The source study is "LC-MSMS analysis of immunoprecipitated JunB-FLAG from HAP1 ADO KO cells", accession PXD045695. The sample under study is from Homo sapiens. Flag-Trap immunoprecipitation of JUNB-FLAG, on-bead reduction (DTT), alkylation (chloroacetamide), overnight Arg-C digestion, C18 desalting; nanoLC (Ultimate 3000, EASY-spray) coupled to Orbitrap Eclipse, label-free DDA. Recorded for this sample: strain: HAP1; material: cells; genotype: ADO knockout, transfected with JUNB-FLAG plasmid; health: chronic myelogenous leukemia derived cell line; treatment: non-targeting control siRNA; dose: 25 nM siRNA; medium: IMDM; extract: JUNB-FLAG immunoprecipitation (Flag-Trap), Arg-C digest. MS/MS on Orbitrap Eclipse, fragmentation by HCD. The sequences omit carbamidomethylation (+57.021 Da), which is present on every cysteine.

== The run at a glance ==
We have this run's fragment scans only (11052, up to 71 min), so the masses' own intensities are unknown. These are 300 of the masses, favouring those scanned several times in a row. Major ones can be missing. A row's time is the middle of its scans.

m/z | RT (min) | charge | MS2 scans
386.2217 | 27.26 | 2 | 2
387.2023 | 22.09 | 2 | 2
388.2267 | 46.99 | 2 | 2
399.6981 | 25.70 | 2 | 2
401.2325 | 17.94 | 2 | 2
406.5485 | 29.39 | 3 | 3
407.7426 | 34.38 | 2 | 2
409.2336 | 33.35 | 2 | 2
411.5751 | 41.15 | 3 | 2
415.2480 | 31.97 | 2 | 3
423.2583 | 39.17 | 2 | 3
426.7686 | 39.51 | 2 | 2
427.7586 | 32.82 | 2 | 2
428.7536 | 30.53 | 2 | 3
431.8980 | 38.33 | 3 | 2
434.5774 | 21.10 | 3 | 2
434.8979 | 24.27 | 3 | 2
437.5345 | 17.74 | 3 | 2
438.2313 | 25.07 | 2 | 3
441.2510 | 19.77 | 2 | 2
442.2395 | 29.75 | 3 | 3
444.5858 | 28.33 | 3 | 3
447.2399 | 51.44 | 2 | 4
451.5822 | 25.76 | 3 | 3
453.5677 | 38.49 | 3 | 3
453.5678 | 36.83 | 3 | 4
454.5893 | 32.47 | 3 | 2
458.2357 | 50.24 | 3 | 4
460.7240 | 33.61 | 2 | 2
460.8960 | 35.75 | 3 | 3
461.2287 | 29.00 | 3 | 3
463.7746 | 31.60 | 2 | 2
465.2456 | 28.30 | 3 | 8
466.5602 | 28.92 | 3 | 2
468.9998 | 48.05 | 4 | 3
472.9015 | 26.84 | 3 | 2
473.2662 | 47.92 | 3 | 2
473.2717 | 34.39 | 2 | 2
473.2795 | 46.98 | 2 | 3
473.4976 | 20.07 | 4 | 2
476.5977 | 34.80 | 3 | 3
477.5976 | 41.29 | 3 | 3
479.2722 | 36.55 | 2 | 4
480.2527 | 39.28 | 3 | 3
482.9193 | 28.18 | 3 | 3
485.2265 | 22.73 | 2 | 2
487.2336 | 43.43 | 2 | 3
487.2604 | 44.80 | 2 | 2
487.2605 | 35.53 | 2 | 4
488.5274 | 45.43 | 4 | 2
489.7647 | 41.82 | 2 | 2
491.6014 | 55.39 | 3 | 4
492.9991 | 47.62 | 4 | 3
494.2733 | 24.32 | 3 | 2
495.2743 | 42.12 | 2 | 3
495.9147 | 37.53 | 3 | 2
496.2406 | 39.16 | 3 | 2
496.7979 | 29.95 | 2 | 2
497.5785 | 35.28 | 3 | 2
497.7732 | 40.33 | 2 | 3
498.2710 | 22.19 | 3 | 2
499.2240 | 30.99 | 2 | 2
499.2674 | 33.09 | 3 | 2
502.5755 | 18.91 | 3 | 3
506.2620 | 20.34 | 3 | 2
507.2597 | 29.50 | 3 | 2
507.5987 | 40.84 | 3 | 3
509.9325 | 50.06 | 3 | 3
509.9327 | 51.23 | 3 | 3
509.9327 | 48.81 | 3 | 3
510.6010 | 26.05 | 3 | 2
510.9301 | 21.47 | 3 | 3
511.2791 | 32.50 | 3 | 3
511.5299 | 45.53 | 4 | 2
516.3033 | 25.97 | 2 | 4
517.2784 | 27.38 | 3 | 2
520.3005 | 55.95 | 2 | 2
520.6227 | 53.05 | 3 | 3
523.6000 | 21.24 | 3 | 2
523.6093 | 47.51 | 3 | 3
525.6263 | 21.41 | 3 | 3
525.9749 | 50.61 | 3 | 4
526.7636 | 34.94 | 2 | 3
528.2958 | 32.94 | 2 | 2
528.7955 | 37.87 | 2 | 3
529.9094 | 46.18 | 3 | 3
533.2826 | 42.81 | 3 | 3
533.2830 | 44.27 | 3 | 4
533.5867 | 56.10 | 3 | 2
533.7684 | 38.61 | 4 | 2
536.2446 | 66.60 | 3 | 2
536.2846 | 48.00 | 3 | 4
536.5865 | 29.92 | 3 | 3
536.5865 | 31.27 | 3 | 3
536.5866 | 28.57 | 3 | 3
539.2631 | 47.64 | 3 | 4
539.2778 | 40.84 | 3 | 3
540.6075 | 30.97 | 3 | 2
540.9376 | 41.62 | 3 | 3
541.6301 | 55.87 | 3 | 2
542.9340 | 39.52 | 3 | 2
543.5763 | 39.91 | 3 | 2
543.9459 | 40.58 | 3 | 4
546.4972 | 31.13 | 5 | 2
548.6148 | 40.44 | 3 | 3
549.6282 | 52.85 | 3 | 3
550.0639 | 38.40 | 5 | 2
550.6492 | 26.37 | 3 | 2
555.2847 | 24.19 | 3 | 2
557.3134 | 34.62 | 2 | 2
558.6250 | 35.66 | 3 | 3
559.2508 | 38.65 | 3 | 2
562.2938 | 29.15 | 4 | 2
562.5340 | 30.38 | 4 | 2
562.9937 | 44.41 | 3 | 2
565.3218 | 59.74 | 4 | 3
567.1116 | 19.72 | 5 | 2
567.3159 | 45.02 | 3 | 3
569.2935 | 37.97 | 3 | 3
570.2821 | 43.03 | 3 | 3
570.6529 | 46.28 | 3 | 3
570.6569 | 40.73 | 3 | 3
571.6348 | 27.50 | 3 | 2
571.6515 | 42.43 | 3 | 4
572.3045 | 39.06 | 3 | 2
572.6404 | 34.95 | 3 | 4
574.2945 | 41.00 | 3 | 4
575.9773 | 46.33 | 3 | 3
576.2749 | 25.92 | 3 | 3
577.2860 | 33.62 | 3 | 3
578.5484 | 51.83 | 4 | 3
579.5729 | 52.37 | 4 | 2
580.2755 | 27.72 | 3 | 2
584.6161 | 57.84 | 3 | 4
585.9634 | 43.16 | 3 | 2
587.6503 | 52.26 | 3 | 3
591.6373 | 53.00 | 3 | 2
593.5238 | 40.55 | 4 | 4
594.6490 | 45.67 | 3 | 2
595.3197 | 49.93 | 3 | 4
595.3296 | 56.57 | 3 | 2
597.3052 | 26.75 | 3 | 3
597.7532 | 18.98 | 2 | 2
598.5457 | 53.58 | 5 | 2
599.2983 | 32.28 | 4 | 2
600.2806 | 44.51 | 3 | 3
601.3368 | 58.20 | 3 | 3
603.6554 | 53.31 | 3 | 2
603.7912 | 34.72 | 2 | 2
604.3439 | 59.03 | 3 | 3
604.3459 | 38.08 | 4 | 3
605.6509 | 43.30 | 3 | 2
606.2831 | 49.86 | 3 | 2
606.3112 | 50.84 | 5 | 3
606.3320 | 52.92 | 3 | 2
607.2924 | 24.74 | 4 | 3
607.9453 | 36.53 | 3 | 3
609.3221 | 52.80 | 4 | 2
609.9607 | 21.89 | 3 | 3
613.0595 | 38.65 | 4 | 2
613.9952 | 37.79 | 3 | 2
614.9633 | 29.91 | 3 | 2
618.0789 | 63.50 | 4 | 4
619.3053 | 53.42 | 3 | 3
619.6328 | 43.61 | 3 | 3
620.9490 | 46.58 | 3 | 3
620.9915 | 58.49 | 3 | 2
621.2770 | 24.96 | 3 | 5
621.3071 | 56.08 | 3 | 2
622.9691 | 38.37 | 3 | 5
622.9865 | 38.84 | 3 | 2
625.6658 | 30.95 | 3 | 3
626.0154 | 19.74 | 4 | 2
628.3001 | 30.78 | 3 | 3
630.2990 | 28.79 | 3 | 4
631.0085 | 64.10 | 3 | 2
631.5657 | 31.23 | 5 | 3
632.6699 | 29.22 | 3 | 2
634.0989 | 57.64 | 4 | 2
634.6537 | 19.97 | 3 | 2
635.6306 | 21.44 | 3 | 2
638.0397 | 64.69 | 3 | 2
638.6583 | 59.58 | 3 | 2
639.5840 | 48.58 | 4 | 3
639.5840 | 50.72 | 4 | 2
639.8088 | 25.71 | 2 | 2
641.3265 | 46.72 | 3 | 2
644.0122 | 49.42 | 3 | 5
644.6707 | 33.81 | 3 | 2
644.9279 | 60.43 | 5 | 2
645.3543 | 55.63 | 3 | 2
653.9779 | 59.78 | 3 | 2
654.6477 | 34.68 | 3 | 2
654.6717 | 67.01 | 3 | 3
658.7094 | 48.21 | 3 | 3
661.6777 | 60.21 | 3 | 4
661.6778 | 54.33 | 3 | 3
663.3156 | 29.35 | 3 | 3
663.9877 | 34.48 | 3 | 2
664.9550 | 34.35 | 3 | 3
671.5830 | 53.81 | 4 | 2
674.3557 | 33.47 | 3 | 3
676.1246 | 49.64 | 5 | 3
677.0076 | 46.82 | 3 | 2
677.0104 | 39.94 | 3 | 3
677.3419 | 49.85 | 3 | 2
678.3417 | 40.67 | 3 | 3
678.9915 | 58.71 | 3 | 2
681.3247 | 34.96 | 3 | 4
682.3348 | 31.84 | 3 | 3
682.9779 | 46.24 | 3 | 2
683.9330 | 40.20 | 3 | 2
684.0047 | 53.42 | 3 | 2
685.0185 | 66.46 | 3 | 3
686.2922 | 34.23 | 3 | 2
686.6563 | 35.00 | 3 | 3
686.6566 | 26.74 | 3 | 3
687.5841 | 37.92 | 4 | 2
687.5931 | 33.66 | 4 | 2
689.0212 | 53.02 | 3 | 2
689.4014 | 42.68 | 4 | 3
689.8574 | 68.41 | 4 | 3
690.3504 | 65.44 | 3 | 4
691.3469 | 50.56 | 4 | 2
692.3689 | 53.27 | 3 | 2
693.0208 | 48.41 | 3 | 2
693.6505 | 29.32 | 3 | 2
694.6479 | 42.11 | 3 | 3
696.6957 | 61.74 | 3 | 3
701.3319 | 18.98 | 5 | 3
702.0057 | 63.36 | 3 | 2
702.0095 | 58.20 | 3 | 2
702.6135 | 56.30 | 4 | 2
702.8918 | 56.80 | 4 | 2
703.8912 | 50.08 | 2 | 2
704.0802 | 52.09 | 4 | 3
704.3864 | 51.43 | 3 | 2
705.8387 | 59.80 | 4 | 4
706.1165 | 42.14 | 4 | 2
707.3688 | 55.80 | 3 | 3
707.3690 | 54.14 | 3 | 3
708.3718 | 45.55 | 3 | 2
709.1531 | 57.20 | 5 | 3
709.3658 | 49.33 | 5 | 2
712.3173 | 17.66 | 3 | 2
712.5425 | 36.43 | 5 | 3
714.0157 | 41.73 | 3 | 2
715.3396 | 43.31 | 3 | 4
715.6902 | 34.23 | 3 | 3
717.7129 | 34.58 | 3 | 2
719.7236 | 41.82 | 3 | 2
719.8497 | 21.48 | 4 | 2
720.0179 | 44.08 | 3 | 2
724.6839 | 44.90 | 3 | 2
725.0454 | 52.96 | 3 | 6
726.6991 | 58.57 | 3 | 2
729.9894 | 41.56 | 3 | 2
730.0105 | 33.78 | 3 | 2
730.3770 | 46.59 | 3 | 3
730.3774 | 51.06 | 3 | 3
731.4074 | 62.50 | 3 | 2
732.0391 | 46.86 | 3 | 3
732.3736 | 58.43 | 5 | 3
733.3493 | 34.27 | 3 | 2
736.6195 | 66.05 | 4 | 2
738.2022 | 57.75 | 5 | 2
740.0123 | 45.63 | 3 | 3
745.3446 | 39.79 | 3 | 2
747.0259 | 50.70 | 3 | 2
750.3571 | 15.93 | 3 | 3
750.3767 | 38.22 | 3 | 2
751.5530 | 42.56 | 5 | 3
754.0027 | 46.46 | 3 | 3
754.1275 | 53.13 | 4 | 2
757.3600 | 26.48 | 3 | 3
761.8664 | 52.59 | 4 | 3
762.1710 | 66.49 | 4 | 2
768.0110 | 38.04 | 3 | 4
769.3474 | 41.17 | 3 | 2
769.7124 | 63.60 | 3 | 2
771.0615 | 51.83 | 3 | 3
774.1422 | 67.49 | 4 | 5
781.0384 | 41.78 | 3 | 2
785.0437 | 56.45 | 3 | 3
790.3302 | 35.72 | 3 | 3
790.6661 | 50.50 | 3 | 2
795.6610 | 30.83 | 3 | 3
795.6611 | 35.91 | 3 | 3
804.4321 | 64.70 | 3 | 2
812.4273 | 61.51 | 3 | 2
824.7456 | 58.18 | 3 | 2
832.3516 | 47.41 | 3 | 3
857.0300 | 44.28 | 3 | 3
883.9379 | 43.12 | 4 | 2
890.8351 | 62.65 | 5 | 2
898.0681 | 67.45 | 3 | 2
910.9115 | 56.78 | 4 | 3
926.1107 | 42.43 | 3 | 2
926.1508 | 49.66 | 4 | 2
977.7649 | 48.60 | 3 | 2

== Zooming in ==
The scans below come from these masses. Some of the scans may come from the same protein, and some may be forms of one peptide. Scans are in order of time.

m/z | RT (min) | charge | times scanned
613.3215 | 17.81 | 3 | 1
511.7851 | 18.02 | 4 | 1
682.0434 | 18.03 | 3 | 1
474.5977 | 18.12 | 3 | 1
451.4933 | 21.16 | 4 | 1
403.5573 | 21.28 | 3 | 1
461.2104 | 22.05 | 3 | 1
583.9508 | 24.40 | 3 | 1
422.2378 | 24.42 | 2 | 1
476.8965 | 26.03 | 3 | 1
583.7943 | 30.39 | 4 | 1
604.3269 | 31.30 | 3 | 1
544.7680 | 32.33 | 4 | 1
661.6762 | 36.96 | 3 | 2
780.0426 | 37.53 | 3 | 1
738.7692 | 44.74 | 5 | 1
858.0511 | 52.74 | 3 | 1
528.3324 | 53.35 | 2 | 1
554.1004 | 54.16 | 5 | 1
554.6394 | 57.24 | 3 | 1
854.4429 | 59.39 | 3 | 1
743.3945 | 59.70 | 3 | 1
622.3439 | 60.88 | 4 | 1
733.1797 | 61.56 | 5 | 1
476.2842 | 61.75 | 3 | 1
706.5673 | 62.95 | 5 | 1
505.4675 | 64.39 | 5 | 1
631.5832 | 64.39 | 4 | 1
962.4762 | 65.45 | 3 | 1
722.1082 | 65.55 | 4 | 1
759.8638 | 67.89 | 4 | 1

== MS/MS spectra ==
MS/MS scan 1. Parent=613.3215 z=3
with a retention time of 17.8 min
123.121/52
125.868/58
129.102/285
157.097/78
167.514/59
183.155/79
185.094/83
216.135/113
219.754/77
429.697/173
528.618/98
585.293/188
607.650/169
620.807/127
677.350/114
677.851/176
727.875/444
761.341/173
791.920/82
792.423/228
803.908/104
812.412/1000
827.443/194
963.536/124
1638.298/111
Fragment annotation: 585.293 = y10++; 620.807 = y11++ +A; 677.350 = y12++ +I; 727.875 = y13++ +T; 791.920 = y14++ +K; 827.443 = y15++ +A; 185.094 = b2+ +SP; 812.412 = y7-H2O+; 157.097 = a2+; 607.650 = prec-NH3+++; 677.851 = y12++ M+1
Peptide candidates:
1. SPAKTIAPQNAPRDESR (90%)

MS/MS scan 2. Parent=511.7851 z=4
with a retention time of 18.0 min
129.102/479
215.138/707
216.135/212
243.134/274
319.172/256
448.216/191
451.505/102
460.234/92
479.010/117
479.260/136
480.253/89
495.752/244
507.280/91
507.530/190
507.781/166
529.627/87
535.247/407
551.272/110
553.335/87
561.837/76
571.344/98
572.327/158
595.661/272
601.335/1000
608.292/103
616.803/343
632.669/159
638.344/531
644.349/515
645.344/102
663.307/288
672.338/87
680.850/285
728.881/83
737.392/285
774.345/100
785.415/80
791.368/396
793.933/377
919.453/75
Fragment annotation: 319.172 = y3+ +SGR; 448.216 = y4+ +E; 535.247 = y5+ +S; 663.307 = y6+ +Q; 791.368 = y7+ +Q; 919.453 = y8+ +K; 460.234 = y8++; 495.752 = y9++ +A; 616.803 = y11++ +NQ; 680.850 = y12++ +K; 737.392 = y13++ +L; 793.933 = y14++ +L; 529.627 = y14+++; 572.327 = y15+++ +K; 601.335 = y16+++ +S; 644.349 = y17+++ +E; 243.134 = b2+ +LE; 571.344 = b5+ +SKL; 774.345 = y7-NH3+; 551.272 = y10-NH3++; 608.292 = y11-NH3++; 672.338 = y12-NH3++; 728.881 = y13-NH3++; 785.415 = y14-NH3++; 553.335 = b5-H2O+; 215.138 = a2+; 507.280 = prec-H2O++++; 507.530 = prec-NH3++++; 216.135 = int(SK); 507.781 = prec-NH3++++ M+1
Peptide candidates:
1. LESKLLKNQAKQQSESGR (99%)

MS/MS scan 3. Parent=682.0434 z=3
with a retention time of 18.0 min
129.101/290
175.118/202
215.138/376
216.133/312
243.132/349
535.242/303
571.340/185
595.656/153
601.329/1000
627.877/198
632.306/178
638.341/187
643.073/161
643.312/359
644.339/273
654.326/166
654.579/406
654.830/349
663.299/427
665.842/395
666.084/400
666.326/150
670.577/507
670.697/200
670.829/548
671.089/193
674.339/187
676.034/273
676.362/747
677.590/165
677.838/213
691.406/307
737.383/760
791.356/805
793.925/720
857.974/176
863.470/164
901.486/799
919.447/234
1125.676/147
The same neutral mass as scan 2, at another charge and at about the same time. Recurring here: scan 2's y5+, y6+, y7+, y8+, y13++, y14++, y16+++ and y17+++.
Fragment annotation: 175.118 = y1+ +R; 535.242 = y5+; 663.299 = y6+ +Q; 791.356 = y7+ +Q; 919.447 = y8+ +K; 737.383 = y13++; 793.925 = y14++ +L; 857.974 = y15++ +K; 901.486 = y16++ +S; 601.329 = y16+++; 644.339 = y17+++ +E; 243.132 = b2+ +LE; 571.340 = b5+ +SKL; 691.406 = b12++; 863.470 = b15++ +QSE; 215.138 = a2+; 676.034 = prec-H2O+++; 676.362 = prec-NH3+++; 216.133 = int(SK)
Peptide candidates:
1. LESKLLKNQAKQQSESGR (99%)

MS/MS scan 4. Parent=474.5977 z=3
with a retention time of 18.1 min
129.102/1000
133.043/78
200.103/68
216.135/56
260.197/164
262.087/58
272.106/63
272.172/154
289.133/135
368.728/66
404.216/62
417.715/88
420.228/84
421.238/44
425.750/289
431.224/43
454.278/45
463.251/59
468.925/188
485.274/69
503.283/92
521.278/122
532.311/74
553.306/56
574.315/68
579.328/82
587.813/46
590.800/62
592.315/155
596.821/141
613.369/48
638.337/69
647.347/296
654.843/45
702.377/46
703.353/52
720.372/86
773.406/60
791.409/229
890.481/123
Fragment annotation: 260.197 = y2+ +KL; 420.228 = y3+ +C; 521.278 = y4+ +T; 592.315 = y5+ +A; 720.372 = y6+ +Q; 791.409 = y7+ +A; 890.481 = y8+ +V; 553.306 = y10++ +SK; 596.821 = y11++ +S; 647.347 = y12++ +T; 404.216 = b4+; 532.311 = b5+ +K; 703.353 = y6-NH3+; 773.406 = y7-H2O+; 587.813 = y11-H2O++; 638.337 = y12-H2O++; 613.369 = b6-H2O+; 468.925 = prec-NH3+++; 200.103 = int(AQ); 216.135 = int(SK); 262.087 = int(TC); 289.133 = int(CK); 133.043 = Imm-C(cam)
Peptide candidates:
1. KTSSKVAQATCKL (99%)

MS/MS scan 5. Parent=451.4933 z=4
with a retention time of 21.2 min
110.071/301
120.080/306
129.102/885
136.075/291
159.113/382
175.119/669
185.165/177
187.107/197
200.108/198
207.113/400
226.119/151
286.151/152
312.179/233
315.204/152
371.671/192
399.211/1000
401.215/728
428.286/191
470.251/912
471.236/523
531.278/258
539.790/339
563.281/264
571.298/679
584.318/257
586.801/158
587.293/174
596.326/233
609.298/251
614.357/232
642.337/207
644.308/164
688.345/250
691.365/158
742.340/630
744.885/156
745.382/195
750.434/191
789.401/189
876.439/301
Fragment annotation: 175.119 = y1+ +R; 312.179 = y2+ +H; 399.211 = y3+ +S; 200.108 = y3++; 470.251 = y4+ +A; 571.298 = y5+ +T; 286.151 = y5++; 642.337 = y6+ +A; 789.401 = y7+ +F; 876.439 = y8+ +S; 531.278 = y10++ +GK; 688.345 = y13++ +ADQ; 744.885 = y14++ +L; 315.204 = b3+ +KSV; 428.286 = b4+ +L; 614.357 = b6+ +AD; 586.801 = y11-NH3++; 644.308 = y12-NH3++; 159.113 = int(SV-CO); 187.107 = int(SV); 401.215 = int(QGKS); 110.071 = Imm-H; 120.080 = Imm-F; 745.382 = y14++ M+1
Peptide candidates:
1. KSVLADQGKSFATASHR (99%)

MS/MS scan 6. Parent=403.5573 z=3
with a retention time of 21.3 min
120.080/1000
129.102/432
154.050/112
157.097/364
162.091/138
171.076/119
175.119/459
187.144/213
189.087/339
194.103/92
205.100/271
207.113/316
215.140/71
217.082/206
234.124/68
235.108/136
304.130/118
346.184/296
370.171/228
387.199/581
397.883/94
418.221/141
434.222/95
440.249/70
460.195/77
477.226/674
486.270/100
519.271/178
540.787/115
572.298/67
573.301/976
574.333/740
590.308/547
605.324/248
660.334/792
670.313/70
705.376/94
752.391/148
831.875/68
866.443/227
Fragment annotation: 175.119 = y1+ +R; 346.184 = y3+ +GN; 477.226 = y4+ +M; 605.324 = y5+ +K; 752.391 = y6+ +F; 866.443 = y7+ +N; 540.787 = y9++ +TL; 460.195 = y4-NH3+; 440.249 = b4-NH3+; 397.883 = prec-NH3+++; 120.080 = Imm-F
Peptide candidates:
1. KTLNFKMGNR (99%)

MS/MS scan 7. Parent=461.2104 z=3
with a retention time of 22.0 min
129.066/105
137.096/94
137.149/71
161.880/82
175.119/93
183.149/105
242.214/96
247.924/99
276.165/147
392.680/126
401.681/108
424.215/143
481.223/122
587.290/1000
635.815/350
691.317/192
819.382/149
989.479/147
Fragment annotation: 175.119 = y1+ +R; 819.382 = y6+; 989.479 = y8+ +GL; 691.317 = b7+; 401.681 = y6-NH3++
Peptide candidates:
1. SSSMGLQEYHSR (90%)

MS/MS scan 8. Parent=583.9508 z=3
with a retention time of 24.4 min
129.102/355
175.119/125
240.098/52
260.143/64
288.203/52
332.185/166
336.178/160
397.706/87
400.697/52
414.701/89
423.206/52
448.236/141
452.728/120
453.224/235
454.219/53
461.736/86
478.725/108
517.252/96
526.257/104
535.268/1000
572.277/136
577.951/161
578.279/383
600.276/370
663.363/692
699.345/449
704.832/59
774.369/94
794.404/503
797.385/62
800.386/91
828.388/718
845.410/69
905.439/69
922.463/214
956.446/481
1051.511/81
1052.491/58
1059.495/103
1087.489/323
Fragment annotation: 175.119 = y1+ +R; 288.203 = y2+ +L; 448.236 = y3+ +C; 535.268 = y4+ +S; 663.363 = y5+ +K; 332.185 = y5++; 794.404 = y6+ +M; 397.706 = y6++; 922.463 = y7+ +Q; 461.736 = y7++; 1051.511 = y8+ +E; 526.257 = y8++; 704.832 = y11++ +EEV; 600.276 = b5+; 699.345 = b6+ +V; 828.388 = b7+ +E; 414.701 = b7++; 956.446 = b8+ +Q; 478.725 = b8++; 1087.489 = b9+ +M; 517.252 = y4-H2O+; 905.439 = y7-NH3+; 452.728 = y7-H2O++; 774.369 = y12-NH3++; 453.224 = b4-H2O+; 572.277 = a5+; 1059.495 = a9+; 577.951 = prec-H2O+++; 578.279 = prec-NH3+++; 260.143 = int(MK)
Peptide candidates:
1. GQREEVEQMKSCLR (99%)

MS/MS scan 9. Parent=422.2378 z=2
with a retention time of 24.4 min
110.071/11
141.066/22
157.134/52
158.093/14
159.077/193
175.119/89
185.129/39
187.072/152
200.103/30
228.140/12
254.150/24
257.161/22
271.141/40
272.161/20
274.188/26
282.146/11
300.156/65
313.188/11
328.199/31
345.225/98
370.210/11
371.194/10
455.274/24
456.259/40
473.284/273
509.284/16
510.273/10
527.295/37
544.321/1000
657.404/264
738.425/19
Fragment annotation: 175.119 = y1+ +R; 274.188 = y2+ +V; 345.225 = y3+ +A; 473.284 = y4+ +Q; 544.321 = y5+ +A; 657.404 = y6+ +I; 187.072 = b2+ +DA; 300.156 = b3+ +I; 371.194 = b4+ +A; 158.093 = y1-NH3+; 257.161 = y2-NH3+; 328.199 = y3-NH3+; 455.274 = y4-H2O+; 456.259 = y4-NH3+; 527.295 = y5-NH3+; 282.146 = b3-H2O+; 159.077 = a2+; 272.161 = a3+; 157.134 = int(AI-CO); 185.129 = int(AI); 200.103 = int(AQ); 271.141 = int(AQA); 313.188 = int(IAQ); 370.210 = int(AQAV)
Peptide candidates:
1. DAIAQAVR (99%)

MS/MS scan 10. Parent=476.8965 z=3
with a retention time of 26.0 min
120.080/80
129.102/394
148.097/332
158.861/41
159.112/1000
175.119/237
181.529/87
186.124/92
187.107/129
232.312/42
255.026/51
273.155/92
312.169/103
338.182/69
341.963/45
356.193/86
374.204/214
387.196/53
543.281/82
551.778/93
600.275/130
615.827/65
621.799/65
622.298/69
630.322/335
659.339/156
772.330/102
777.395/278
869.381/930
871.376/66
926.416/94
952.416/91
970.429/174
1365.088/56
Fragment annotation: 175.119 = y1+ +R; 600.275 = y4+ +FYD; 772.330 = y6+ +GD; 869.381 = y7+ +P; 970.429 = y8+ +T; 621.799 = y11++ +SGK; 187.107 = b2+ +SV; 952.416 = y8-H2O+; 543.281 = b6-NH3+; 159.112 = a2+; 186.124 = int(GK); 273.155 = int(SGK); 374.204 = int(SGKT); 120.080 = Imm-F; 622.298 = y11++ M+1
Peptide candidates:
1. SVSGKTPGDFYDR (99%)

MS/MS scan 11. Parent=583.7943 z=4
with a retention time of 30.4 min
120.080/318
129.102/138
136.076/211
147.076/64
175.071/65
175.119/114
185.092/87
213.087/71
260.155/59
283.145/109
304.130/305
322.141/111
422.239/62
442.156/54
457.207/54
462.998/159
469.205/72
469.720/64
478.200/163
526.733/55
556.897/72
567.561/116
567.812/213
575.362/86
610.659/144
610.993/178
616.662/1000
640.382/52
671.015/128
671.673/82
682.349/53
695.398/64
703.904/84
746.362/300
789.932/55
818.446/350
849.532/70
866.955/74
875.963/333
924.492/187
Fragment annotation: 175.119 = y1+ +R; 849.532 = y7+; 575.362 = y10++ +TAK; 703.904 = y12++ +QE; 789.932 = y14++ +GD; 818.446 = y15++ +G; 875.963 = y16++ +D; 924.492 = y17++ +P; 616.662 = y17+++; 671.015 = y18+++ +Y; 175.071 = b2+ +SS; 322.141 = b3+ +F; 695.398 = y12-NH3++; 866.955 = y16-H2O++; 304.130 = b3-H2O+; 147.076 = a2+; 185.092 = int(PD-CO); 213.087 = int(PD); 442.156 = int(PDGGD); 120.080 = Imm-F; 136.076 = Imm-Y
Peptide candidates:
1. SSFYPDGGDQETAKTGKFLKR (99%)

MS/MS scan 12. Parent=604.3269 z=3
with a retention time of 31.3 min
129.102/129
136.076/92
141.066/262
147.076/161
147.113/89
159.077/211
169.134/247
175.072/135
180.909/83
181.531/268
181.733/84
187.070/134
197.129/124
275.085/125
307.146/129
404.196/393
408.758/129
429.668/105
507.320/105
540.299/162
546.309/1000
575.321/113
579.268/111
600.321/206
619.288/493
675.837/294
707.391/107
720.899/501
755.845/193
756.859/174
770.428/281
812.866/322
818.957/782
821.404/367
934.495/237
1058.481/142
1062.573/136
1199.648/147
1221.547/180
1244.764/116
Fragment annotation: 821.404 = y7+; 934.495 = y8+ +I; 1062.573 = y9+ +K; 1199.648 = y10+ +H; 600.321 = y10++; 720.899 = y12++ +LQ; 770.428 = y13++ +V; 818.957 = y14++ +P; 546.309 = y14+++; 575.321 = y15+++ +S; 175.072 = b2+ +SS; 147.076 = a2+
Peptide candidates:
1. SSPVLQHKISETLESR (90%)

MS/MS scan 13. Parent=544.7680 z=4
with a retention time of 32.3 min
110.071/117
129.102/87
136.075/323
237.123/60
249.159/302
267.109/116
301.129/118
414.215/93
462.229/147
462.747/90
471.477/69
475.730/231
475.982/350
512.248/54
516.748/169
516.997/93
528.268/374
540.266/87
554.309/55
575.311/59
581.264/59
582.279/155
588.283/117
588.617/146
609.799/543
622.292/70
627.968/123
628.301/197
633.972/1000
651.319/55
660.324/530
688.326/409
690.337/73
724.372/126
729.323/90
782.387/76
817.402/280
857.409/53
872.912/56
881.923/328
Fragment annotation: 462.747 = y7++; 528.268 = y8++ +M; 609.799 = y9++ +Y; 660.324 = y10++ +T; 724.372 = y11++ +K; 817.402 = y13++ +AD; 881.923 = y14++ +E; 588.283 = y14+++; 633.972 = y15+++ +H; 475.730 = y15++++; 688.326 = y16+++ +Y; 414.215 = b3+ +LYH; 729.323 = b6+ +EAD; 857.409 = b7+ +K; 651.319 = y10-H2O++; 872.912 = y14-H2O++; 249.159 = a2+; 540.266 = prec-H2O++++; 267.109 = int(HE); 301.129 = int(YH); 110.071 = Imm-H; 136.075 = Imm-Y; 475.982 = y15++++ M+1; 588.617 = y14+++ M+1
Peptide candidates:
1. LYHEADKTYMLREYTSR (99%)

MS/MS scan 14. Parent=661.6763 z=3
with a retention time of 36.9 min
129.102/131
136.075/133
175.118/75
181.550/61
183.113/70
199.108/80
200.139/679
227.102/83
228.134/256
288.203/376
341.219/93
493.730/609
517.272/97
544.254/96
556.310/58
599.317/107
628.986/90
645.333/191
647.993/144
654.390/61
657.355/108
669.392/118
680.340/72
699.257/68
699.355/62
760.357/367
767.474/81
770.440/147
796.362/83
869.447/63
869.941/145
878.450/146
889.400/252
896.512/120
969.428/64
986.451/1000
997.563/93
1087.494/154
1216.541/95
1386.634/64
Fragment annotation: 175.118 = y1+ +R; 288.203 = y2+ +L; 517.272 = y4+ +ND; 645.333 = y5+ +Q; 760.357 = y6+ +D; 889.400 = y7+ +E; 986.451 = y8+ +P; 493.730 = y8++; 1087.494 = y9+ +T; 544.254 = y9++; 1216.541 = y10+ +E; 1386.634 = y12+ +GI; 878.450 = y15++ +LKQ; 228.134 = b2+ +NI; 341.219 = b3+ +L; 654.390 = b6+ +KQG; 767.474 = b7+ +I; 896.512 = b8+ +E; 997.563 = b9+ +T; 969.428 = y8-NH3+; 869.447 = y15-H2O++; 869.941 = y15-NH3++; 200.139 = a2+; 199.108 = int(TP); 227.102 = int(PE); 699.257 = int(PEDQND)
Peptide candidates:
1. NILKQGIETPEDQNDLR (99%)

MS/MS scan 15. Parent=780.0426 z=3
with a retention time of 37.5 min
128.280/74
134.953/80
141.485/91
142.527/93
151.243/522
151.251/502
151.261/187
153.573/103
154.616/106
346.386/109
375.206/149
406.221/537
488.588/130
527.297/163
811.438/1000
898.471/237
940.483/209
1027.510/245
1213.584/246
Fragment annotation: 375.206 = y3+ +AER; 811.438 = y7+; 406.221 = y7++; 940.483 = y8+ +E; 527.297 = b4+; 898.471 = b7+ +LEE; 1027.510 = b8+ +E; 1213.584 = b10+ +GE
Peptide candidates:
1. RQELLEEEGEGQEPPLEAER (90%)

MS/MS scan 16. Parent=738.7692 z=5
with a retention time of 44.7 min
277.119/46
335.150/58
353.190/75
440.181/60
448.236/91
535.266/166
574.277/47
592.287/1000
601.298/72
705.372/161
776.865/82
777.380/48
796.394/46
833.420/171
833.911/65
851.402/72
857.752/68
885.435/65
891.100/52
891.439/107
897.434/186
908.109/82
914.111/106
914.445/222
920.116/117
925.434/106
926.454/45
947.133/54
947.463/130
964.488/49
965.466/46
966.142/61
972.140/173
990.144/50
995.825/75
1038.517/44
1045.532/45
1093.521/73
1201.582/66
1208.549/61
Fragment annotation: 335.150 = y2+ +CR; 448.236 = y3+ +L; 535.266 = y4+ +S; 592.287 = y5+ +G; 705.372 = y6+ +L; 353.190 = y6++; 833.420 = y8+ +GA; 947.133 = y26+++; 1201.582 = y32+++; 851.402 = b7+; 964.488 = b8+ +L; 1093.521 = b9+ +E; 1208.549 = b10+ +D; 776.865 = b13++ +SKE; 897.434 = b15++ +LQ; 891.100 = b23+++; 920.116 = b24+++ +S; 972.140 = b26+++ +VG; 995.825 = b27+++ +A; 574.277 = y5-H2O+; 891.439 = y17-H2O++; 947.463 = b8-NH3+
Peptide candidates:
1. SLQHQEQLEDSKELQPVVSHQETSVGALGSLCR (99%)

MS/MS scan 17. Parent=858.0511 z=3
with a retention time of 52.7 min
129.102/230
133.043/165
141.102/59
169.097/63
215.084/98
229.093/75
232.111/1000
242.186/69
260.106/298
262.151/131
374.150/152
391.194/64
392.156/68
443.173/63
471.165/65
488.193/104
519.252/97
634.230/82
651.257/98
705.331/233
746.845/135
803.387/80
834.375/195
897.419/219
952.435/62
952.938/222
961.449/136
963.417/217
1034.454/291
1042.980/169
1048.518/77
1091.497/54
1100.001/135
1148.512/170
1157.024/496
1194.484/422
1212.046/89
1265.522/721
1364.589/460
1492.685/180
Fragment annotation: 262.151 = y2+ +SR; 391.194 = y3+ +E; 519.252 = y4+ +Q; 705.331 = y5+ +W; 834.375 = y6+ +E; 963.417 = y7+ +E; 1034.454 = y8+ +A; 1194.484 = y9+ +C; 1265.522 = y10+ +A; 1364.589 = y11+ +V; 1492.685 = y12+ +K; 746.845 = y12++; 803.387 = y13++ +L; 897.419 = y15++ +GM; 961.449 = y16++ +Q; 1042.980 = y17++ +Y; 1100.001 = y18++ +N; 1157.024 = y19++ +N; 260.106 = b2+ +CV; 374.150 = b3+ +N; 488.193 = b4+ +N; 651.257 = b5+ +Y; 952.435 = y16-H2O++; 952.938 = y16-NH3++; 1148.512 = y19-NH3++; 471.165 = b4-NH3+; 634.230 = b5-NH3+; 133.043 = a1+; 232.111 = a2+; 229.093 = int(NN); 242.186 = int(LK); 392.156 = int(NNY)
Peptide candidates:
1. CVNNYQGMLKVACAEEWQESR (99%)

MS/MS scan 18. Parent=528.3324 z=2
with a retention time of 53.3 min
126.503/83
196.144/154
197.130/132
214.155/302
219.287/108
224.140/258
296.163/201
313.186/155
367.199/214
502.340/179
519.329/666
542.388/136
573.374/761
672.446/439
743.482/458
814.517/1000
Fragment annotation: 502.340 = y4+; 573.374 = y5+ +A; 672.446 = y6+ +V; 743.482 = y7+ +A; 814.517 = y8+ +A; 313.186 = b3+ +QLA; 224.140 = b2-H2O+; 296.163 = b3-NH3+; 367.199 = b4-NH3+; 214.155 = a2+; 519.329 = prec-H2O++
Peptide candidates:
1. QLAAVATLLR (99%)

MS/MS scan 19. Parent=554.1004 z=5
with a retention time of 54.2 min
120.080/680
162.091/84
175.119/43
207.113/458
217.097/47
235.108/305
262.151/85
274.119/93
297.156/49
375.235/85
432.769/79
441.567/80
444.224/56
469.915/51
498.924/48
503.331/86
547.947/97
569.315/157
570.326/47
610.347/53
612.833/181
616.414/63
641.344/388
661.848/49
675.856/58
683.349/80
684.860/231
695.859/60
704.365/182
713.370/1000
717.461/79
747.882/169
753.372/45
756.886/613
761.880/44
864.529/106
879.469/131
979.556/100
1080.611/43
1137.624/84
Fragment annotation: 175.119 = y1+ +R; 683.349 = y5+; 879.469 = y7+ +PV; 661.848 = y11++; 441.567 = y11+++; 235.108 = b2+ +FS; 610.347 = b11++; 217.097 = b2-H2O+; 207.113 = a2+; 297.156 = int(PAQ); 444.224 = int(PAQF); 120.080 = Imm-F
Peptide candidates:
1. FSPKEHPVLALPGAPAQFPVLEEHR (85%)
2. something else (15%)

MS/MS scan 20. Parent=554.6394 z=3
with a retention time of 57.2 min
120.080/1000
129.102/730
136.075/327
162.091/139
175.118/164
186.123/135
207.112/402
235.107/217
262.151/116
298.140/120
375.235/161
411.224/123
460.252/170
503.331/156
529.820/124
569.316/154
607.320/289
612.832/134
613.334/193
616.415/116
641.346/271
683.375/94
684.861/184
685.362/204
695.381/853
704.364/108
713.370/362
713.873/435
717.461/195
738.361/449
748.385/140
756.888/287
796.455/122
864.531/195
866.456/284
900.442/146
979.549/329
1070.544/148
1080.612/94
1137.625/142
Fragment annotation: 175.118 = y1+ +R; 460.252 = y4+ +GID; 607.320 = y5+ +F; 738.361 = y6+ +M; 866.456 = y7+ +K; 979.549 = y8+ +L; 695.381 = y12++; 683.375 = b7+; 796.455 = b8+ +L; 298.140 = int(PAE); 411.224 = int(PAEL); 120.080 = Imm-F
Peptide candidates:
1. SGKPAELLKMFGIDR (99%)

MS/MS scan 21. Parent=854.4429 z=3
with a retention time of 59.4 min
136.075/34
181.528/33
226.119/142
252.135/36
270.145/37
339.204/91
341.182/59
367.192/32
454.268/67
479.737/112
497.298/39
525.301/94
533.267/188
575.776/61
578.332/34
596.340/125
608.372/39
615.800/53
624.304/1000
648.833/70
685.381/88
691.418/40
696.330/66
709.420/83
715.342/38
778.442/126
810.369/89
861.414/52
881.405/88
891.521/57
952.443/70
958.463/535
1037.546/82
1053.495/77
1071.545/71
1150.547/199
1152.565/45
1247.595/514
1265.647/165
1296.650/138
Fragment annotation: 861.414 = y7+; 958.463 = y8+ +P; 479.737 = y8++; 1071.545 = y9+ +L; 1296.650 = y11+ +PQ; 648.833 = y11++; 685.381 = b7+; 1037.546 = b11+; 1265.647 = b13+ +PM; 339.204 = int(PQL)
Peptide candidates:
1. KAGSVELPAPSPMPQLPPDTLEMR (90%)

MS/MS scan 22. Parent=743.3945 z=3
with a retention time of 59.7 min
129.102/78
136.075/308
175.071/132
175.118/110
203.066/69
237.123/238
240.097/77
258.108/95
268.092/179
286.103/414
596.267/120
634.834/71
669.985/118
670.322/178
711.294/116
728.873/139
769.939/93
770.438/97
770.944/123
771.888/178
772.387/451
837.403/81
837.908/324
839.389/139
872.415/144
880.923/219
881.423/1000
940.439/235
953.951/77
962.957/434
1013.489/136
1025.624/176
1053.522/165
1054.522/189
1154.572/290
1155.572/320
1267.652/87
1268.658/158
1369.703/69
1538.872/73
Fragment annotation: 175.118 = y1+ +R; 1025.624 = y9+; 1538.872 = y14+; 769.939 = y14++; 770.438 = y14++ M+1; 770.944 = y14++ M+2
Peptide candidates:
1. FSTPDAAPVSTEPAWLALAKR (60%)
2. something else (40%)

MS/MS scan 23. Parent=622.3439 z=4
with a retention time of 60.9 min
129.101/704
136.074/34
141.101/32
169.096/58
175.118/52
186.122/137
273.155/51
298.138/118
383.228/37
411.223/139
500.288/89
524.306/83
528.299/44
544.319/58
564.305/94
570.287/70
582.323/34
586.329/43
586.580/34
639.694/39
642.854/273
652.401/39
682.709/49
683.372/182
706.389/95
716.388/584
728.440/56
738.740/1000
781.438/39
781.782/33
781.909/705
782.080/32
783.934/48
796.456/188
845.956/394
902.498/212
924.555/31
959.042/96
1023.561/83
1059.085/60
Relative to scan 20, this peptide measures about 824.45 Da heavier. The peaks in common include scan 20's b7+, b8+ and y1+.
Fragment annotation: 175.118 = y1+ +R; 544.319 = y5+; 728.440 = y7+ +AI; 500.288 = y9++ +RD; 642.854 = y12++ +GID; 716.388 = y13++ +F; 781.909 = y14++ +M; 845.956 = y15++ +K; 564.305 = y15+++; 902.498 = y16++ +L; 959.042 = y17++ +L; 639.694 = y17+++; 1023.561 = y18++ +E; 682.709 = y18+++; 1059.085 = y19++ +A; 706.389 = y19+++; 738.740 = y20+++ +P; 781.438 = y21+++ +K; 586.329 = y21++++; 273.155 = b3+ +SGK; 570.287 = b6+ +PAE; 683.372 = b7+ +L; 796.456 = b8+ +L; 924.555 = b9+ +K; 528.299 = b10++ +M; 141.101 = int(PA-CO); 169.096 = int(PA); 186.122 = int(GK); 298.138 = int(PAE); 411.223 = int(PAEL); 524.306 = int(PAELL); 652.401 = int(PAELLK); 586.580 = y21++++ M+1
Peptide candidates:
1. SGKPAELLKMFGIDRDAIAQAVR (99%)

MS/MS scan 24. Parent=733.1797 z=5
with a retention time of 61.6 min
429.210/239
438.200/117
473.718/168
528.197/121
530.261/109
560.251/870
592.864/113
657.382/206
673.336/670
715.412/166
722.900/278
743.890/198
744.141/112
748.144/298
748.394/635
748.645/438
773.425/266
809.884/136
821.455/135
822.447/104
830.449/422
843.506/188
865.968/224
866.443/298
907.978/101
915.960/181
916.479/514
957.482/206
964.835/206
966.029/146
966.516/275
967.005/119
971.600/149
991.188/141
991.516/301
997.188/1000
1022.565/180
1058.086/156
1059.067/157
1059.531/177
Fragment annotation: 715.412 = y6+; 843.506 = y7+ +K; 971.600 = y8+ +K; 592.864 = y10++ +NV; 657.382 = y11++ +E; 722.900 = y12++ +M; 773.425 = y13++ +T; 830.449 = y14++ +N; 865.968 = y15++ +A; 966.029 = y17++ +VT; 1022.565 = y18++ +L; 1058.086 = y19++ +A; 821.455 = y22+++ +PLH; 964.835 = y26+++; 997.188 = y27+++ +P; 429.210 = b4+; 560.251 = b5+ +M; 673.336 = b6+ +L; 809.884 = b15++; 915.960 = b17++ +LV; 907.978 = y16-NH3++; 957.482 = b18-H2O++; 528.197 = int(PGEDE)
Peptide candidates:
1. KDGQMLPGEDEPLHALVTANTMENVKKAVEQIR (99%)

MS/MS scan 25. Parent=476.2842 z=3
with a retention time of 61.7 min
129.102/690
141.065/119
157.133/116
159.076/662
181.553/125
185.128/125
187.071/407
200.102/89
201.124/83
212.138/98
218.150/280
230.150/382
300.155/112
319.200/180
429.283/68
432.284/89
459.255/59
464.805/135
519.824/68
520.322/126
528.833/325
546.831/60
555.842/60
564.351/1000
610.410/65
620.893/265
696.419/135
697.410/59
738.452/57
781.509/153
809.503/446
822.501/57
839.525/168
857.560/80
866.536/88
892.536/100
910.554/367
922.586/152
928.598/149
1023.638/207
Against scan 9, the neutral mass is about 583.37 Da heavier. Recurring here: scan 9's b2+ and b3+. Moved by the same mass: that scan's y2+ to 857.560 (y8+ here), y3+ to 928.598 (y9+ here).
Fragment annotation: 218.150 = y2+ +KA; 319.200 = y3+ +T; 432.284 = y4+ +I; 857.560 = y8+; 429.283 = y8++; 928.598 = y9+ +A; 464.805 = y9++; 528.833 = y10++ +Q; 564.351 = y11++ +A; 620.893 = y12++ +I; 187.071 = b2+ +DA; 300.155 = b3+ +I; 201.124 = y2-NH3+; 519.824 = y10-H2O++; 520.322 = y10-NH3++; 555.842 = y11-NH3++; 159.076 = a2+; 157.133 = int(AI-CO); 185.128 = int(AI); 200.102 = int(AQ); 212.138 = int(TK-H2O); 230.150 = int(TK)
Peptide candidates:
1. DAIAQAVRGLITKA (99%)

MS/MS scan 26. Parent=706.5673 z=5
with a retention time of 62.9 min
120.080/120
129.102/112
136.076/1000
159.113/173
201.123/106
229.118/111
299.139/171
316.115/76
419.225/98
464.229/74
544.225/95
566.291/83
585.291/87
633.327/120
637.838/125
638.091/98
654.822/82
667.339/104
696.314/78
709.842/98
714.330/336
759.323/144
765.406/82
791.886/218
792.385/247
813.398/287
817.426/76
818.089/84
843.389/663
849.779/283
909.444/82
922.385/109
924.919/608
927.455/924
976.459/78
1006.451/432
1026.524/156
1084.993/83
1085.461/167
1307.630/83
Fragment annotation: 765.406 = y6+; 817.426 = y23+++; 849.779 = y24+++ +P; 159.113 = a2+; 633.327 = int(PTSTVF); 120.080 = Imm-F; 136.076 = Imm-Y
Peptide candidates:
1. SVPTSTVFYPSDGVATEKAVELAANTKGICFIR (60%)
2. something else (40%)

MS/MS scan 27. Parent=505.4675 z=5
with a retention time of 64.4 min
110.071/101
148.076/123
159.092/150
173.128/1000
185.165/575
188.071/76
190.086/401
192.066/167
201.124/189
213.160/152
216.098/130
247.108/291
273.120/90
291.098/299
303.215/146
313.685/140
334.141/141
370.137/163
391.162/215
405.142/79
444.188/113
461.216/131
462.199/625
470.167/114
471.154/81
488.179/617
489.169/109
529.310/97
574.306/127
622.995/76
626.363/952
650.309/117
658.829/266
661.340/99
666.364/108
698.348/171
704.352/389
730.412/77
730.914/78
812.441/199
Fragment annotation: 303.215 = y2+ +KR; 529.310 = y4+ +PE; 626.363 = y5+ +P; 313.685 = y5++; 812.441 = y6+ +W; 574.306 = y9++ +PTH; 666.364 = y11++ +LA; 730.412 = y12++ +K; 622.995 = y15+++ +FME; 661.340 = y16+++ +D; 704.352 = y17+++ +E; 213.160 = b2+ +VI; 185.165 = a2+; 110.071 = Imm-H; 159.092 = Imm-W; 730.914 = y12++ M+1
Peptide candidates:
1. VISLEDFMEKLAPTHWPPEKR (99%)

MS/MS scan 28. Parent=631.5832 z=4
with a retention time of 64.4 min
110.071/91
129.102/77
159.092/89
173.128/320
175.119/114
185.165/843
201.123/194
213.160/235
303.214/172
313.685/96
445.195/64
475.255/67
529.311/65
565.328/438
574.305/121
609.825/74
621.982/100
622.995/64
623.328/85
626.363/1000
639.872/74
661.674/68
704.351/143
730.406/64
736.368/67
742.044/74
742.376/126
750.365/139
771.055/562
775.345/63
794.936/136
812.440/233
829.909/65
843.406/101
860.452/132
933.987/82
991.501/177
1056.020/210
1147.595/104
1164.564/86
Same neutral mass as scan 27, in a different charge state and at about the same time. Shared peaks include scan 27's y4+, y5+, y5++, y6+, y9++, y12++, y15+++ and y17+++.
Fragment annotation: 175.119 = y1+ +R; 303.214 = y2+ +K; 529.311 = y4+ +PE; 626.363 = y5+ +P; 313.685 = y5++; 812.440 = y6+ +W; 475.255 = y7++ +H; 1147.595 = y9+ +PT; 574.305 = y9++; 609.825 = y10++ +A; 730.406 = y12++ +KL; 794.936 = y13++ +E; 860.452 = y14++ +M; 933.987 = y15++ +F; 622.995 = y15+++; 991.501 = y16++ +D; 1056.020 = y17++ +E; 704.351 = y17+++; 742.044 = y18+++ +L; 771.055 = y19+++ +S; 213.160 = b2+ +VI; 185.165 = a2+; 173.128 = int(IS-CO); 201.123 = int(IS); 445.195 = int(SLED); 110.071 = Imm-H; 159.092 = Imm-W; 623.328 = y15+++ M+1; 742.376 = y18+++ M+1
Peptide candidates:
1. VISLEDFMEKLAPTHWPPEKR (99%)

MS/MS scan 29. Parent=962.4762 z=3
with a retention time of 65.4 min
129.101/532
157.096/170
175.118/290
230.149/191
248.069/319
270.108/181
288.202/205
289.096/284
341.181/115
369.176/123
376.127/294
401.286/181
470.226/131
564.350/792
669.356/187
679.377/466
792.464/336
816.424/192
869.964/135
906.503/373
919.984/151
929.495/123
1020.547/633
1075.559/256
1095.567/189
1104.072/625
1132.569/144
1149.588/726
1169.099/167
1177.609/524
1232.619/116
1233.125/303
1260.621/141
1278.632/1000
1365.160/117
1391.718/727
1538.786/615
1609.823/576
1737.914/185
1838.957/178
Fragment annotation: 175.118 = y1+ +R; 288.202 = y2+ +I; 401.286 = y3+ +I; 564.350 = y4+ +Y; 679.377 = y5+ +D; 792.464 = y6+ +L; 906.503 = y7+ +N; 1020.547 = y8+ +N; 1149.588 = y9+ +E; 1278.632 = y10+ +E; 1391.718 = y11+ +L; 1538.786 = y12+ +F; 1609.823 = y13+ +A; 1737.914 = y14+ +K; 1838.957 = y15+ +T; 919.984 = y15++; 1075.559 = y18++ +PDV; 1104.072 = y19++ +G; 1177.609 = y20++ +F; 1365.160 = y23++ +SCQ; 157.096 = b2+ +GV; 1132.569 = y9-NH3+; 1260.621 = y10-H2O+; 1095.567 = y19-NH3++; 1169.099 = y20-NH3++; 1232.619 = y21-H2O++; 1233.125 = y21-NH3++; 129.101 = a2+; 230.149 = int(TK); 248.069 = int(SC); 270.108 = int(GPD); 289.096 = int(CQ); 369.176 = int(GPDV); 376.127 = int(SCQ)
Peptide candidates:
1. GVSCQFGPDVTKAFLEENNLDYIIR (99%)

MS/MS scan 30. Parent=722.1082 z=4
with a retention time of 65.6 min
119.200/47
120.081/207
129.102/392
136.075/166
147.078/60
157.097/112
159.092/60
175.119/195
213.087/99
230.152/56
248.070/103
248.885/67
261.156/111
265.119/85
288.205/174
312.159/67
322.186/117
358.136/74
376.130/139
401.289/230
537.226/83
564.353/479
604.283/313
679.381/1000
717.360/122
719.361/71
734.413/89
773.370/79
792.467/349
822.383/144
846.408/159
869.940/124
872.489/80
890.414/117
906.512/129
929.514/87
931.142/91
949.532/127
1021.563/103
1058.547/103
Same neutral mass as scan 29, at another charge and at about the same time. Recurring here: scan 29's b2+, y1+, y2+, y3+, y4+, y5+, y6+ and y7+.
Fragment annotation: 175.119 = y1+ +R; 288.205 = y2+ +I; 401.289 = y3+ +I; 564.353 = y4+ +Y; 679.381 = y5+ +D; 792.467 = y6+ +L; 906.512 = y7+ +N; 157.097 = b2+ +GV; 129.102 = a2+; 213.087 = int(PD); 230.152 = int(TK); 248.070 = int(SC); 312.159 = int(PDV); 358.136 = int(ENN); 376.130 = int(SCQ); 120.081 = Imm-F; 136.075 = Imm-Y
Peptide candidates:
1. GVSCQFGPDVTKAFLEENNLDYIIR (90%)

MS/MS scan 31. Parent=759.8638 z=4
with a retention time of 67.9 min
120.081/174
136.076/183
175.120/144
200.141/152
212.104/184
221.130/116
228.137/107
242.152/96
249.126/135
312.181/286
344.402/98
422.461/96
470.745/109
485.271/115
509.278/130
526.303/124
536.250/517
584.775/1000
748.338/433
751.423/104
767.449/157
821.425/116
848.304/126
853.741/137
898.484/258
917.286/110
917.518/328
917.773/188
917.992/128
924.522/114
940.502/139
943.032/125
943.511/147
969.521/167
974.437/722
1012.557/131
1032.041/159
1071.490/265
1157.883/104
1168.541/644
Fragment annotation: 175.120 = y1+ +R; 748.338 = y6+; 974.437 = y8+ +PE; 1071.490 = y9+ +P; 536.250 = y9++; 1168.541 = y10+ +P; 584.775 = y10++; 228.137 = b2+ +NL; 526.303 = b5+ +QGL; 767.449 = b7+ +LQ; 898.484 = b8+ +M; 969.521 = b9+ +A; 509.278 = b5-NH3+; 200.141 = a2+; 242.152 = int(LQ)
Peptide candidates:
1. NLQGLLQMAITAGSEEPDPPPEPMSEER (90%)

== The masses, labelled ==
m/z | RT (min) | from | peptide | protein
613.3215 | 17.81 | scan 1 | SPAKTIAPQNAPRDESR | BCLAF1
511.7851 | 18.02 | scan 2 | LESKLLKNQAKQQSESGR | MAP3K7
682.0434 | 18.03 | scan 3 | LESKLLKNQAKQQSESGR | MAP3K7
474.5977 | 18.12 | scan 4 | KTSSKVAQATCKL | HMGCL
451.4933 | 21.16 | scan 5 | KSVLADQGKSFATASHR | BCLAF1
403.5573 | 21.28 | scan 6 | KTLNFKMGNR | SRP68
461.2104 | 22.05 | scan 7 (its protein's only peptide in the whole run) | SSSMGLQEYHSR | RAB11FIP3 (rests on one peptide)
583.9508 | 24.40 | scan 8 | GQREEVEQMKSCLR | HSPBP1
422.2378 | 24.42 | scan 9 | DAIAQAVR | TKT
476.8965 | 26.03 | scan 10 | SVSGKTPGDFYDR | CCDC88A
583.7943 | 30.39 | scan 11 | SSFYPDGGDQETAKTGKFLKR | BCLAF1
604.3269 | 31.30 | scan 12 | SSPVLQHKISETLESR | CCDC88A
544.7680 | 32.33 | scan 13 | LYHEADKTYMLREYTSR | TIPRL
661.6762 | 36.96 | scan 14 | NILKQGIETPEDQNDLR | SF1
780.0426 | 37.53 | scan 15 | RQELLEEEGEGQEPPLEAER | CRACD
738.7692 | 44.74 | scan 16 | SLQHQEQLEDSKELQPVVSHQETSVGALGSLCR | PIMREG
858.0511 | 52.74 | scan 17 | CVNNYQGMLKVACAEEWQESR | TIPRL
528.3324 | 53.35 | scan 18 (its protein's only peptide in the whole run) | QLAAVATLLR | TRIM7 (rests on one peptide)
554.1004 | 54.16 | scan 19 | FSPKEHPVLALPGAPAQFPVLEEHR | POFUT1
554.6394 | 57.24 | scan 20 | SGKPAELLKMFGIDR | TKT
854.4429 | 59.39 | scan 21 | KAGSVELPAPSPMPQLPPDTLEMR | RPP25L
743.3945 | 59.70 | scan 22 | FSTPDAAPVSTEPAWLALAKR (uncertain) | CRACD, if the peptide is right
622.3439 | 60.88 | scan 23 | SGKPAELLKMFGIDRDAIAQAVR | TKT
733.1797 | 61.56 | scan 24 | KDGQMLPGEDEPLHALVTANTMENVKKAVEQIR | SF1
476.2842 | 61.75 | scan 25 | DAIAQAVRGLITKA | TKT
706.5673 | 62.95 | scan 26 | SVPTSTVFYPSDGVATEKAVELAANTKGICFIR (uncertain) | TKT, if the peptide is right
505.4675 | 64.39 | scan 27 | VISLEDFMEKLAPTHWPPEKR | POFUT1
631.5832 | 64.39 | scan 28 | VISLEDFMEKLAPTHWPPEKR | POFUT1
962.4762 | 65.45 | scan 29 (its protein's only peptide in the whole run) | GVSCQFGPDVTKAFLEENNLDYIIR | PPP5C (rests on one peptide)
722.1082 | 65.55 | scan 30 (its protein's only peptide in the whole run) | GVSCQFGPDVTKAFLEENNLDYIIR | PPP5C (rests on one peptide)
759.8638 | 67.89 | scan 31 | NLQGLLQMAITAGSEEPDPPPEPMSEER | HSPBP1

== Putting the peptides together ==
- Scans 1, 5 and 11: 3 peptides of Bcl-2-associated transcription factor 1 (BCLAF1, Q9NYF8). These scans cover residues 300-316, 319-339 and 413-429 of its 920 residues.
- Scans 8 and 31: 2 peptides of Hsp70-binding protein 1 (HSPBP1, Q9NZL4). These scans cover residues 44-71 and 85-98 of its 359 residues.
- Scans 9, 20, 23 and 25: 4 peptides of Transketolase (TKT, P29401). These scans cover residues 595-623 of its 623 residues. Scan 26 may belong here too.
- Scans 10 and 12: 2 peptides of Girdin (CCDC88A, Q3V6T2). These scans cover residues 1652-1667 and 1734-1746 of its 1871 residues.
- Scans 13 and 17: 2 peptides of TIP41-like protein (TIPRL, O75663). These scans cover residues 75-95 and 201-217 of its 272 residues.
- Scans 14 and 24: 2 peptides of Splicing factor 1 (SF1, Q15637). These scans cover residues 191-240 of its 639 residues.
- Scans 19, 27 and 28: 2 peptides of GDP-fucose protein O-fucosyltransferase 1 (POFUT1, Q9H488). These scans cover residues 102-122 and 182-206 of its 388 residues.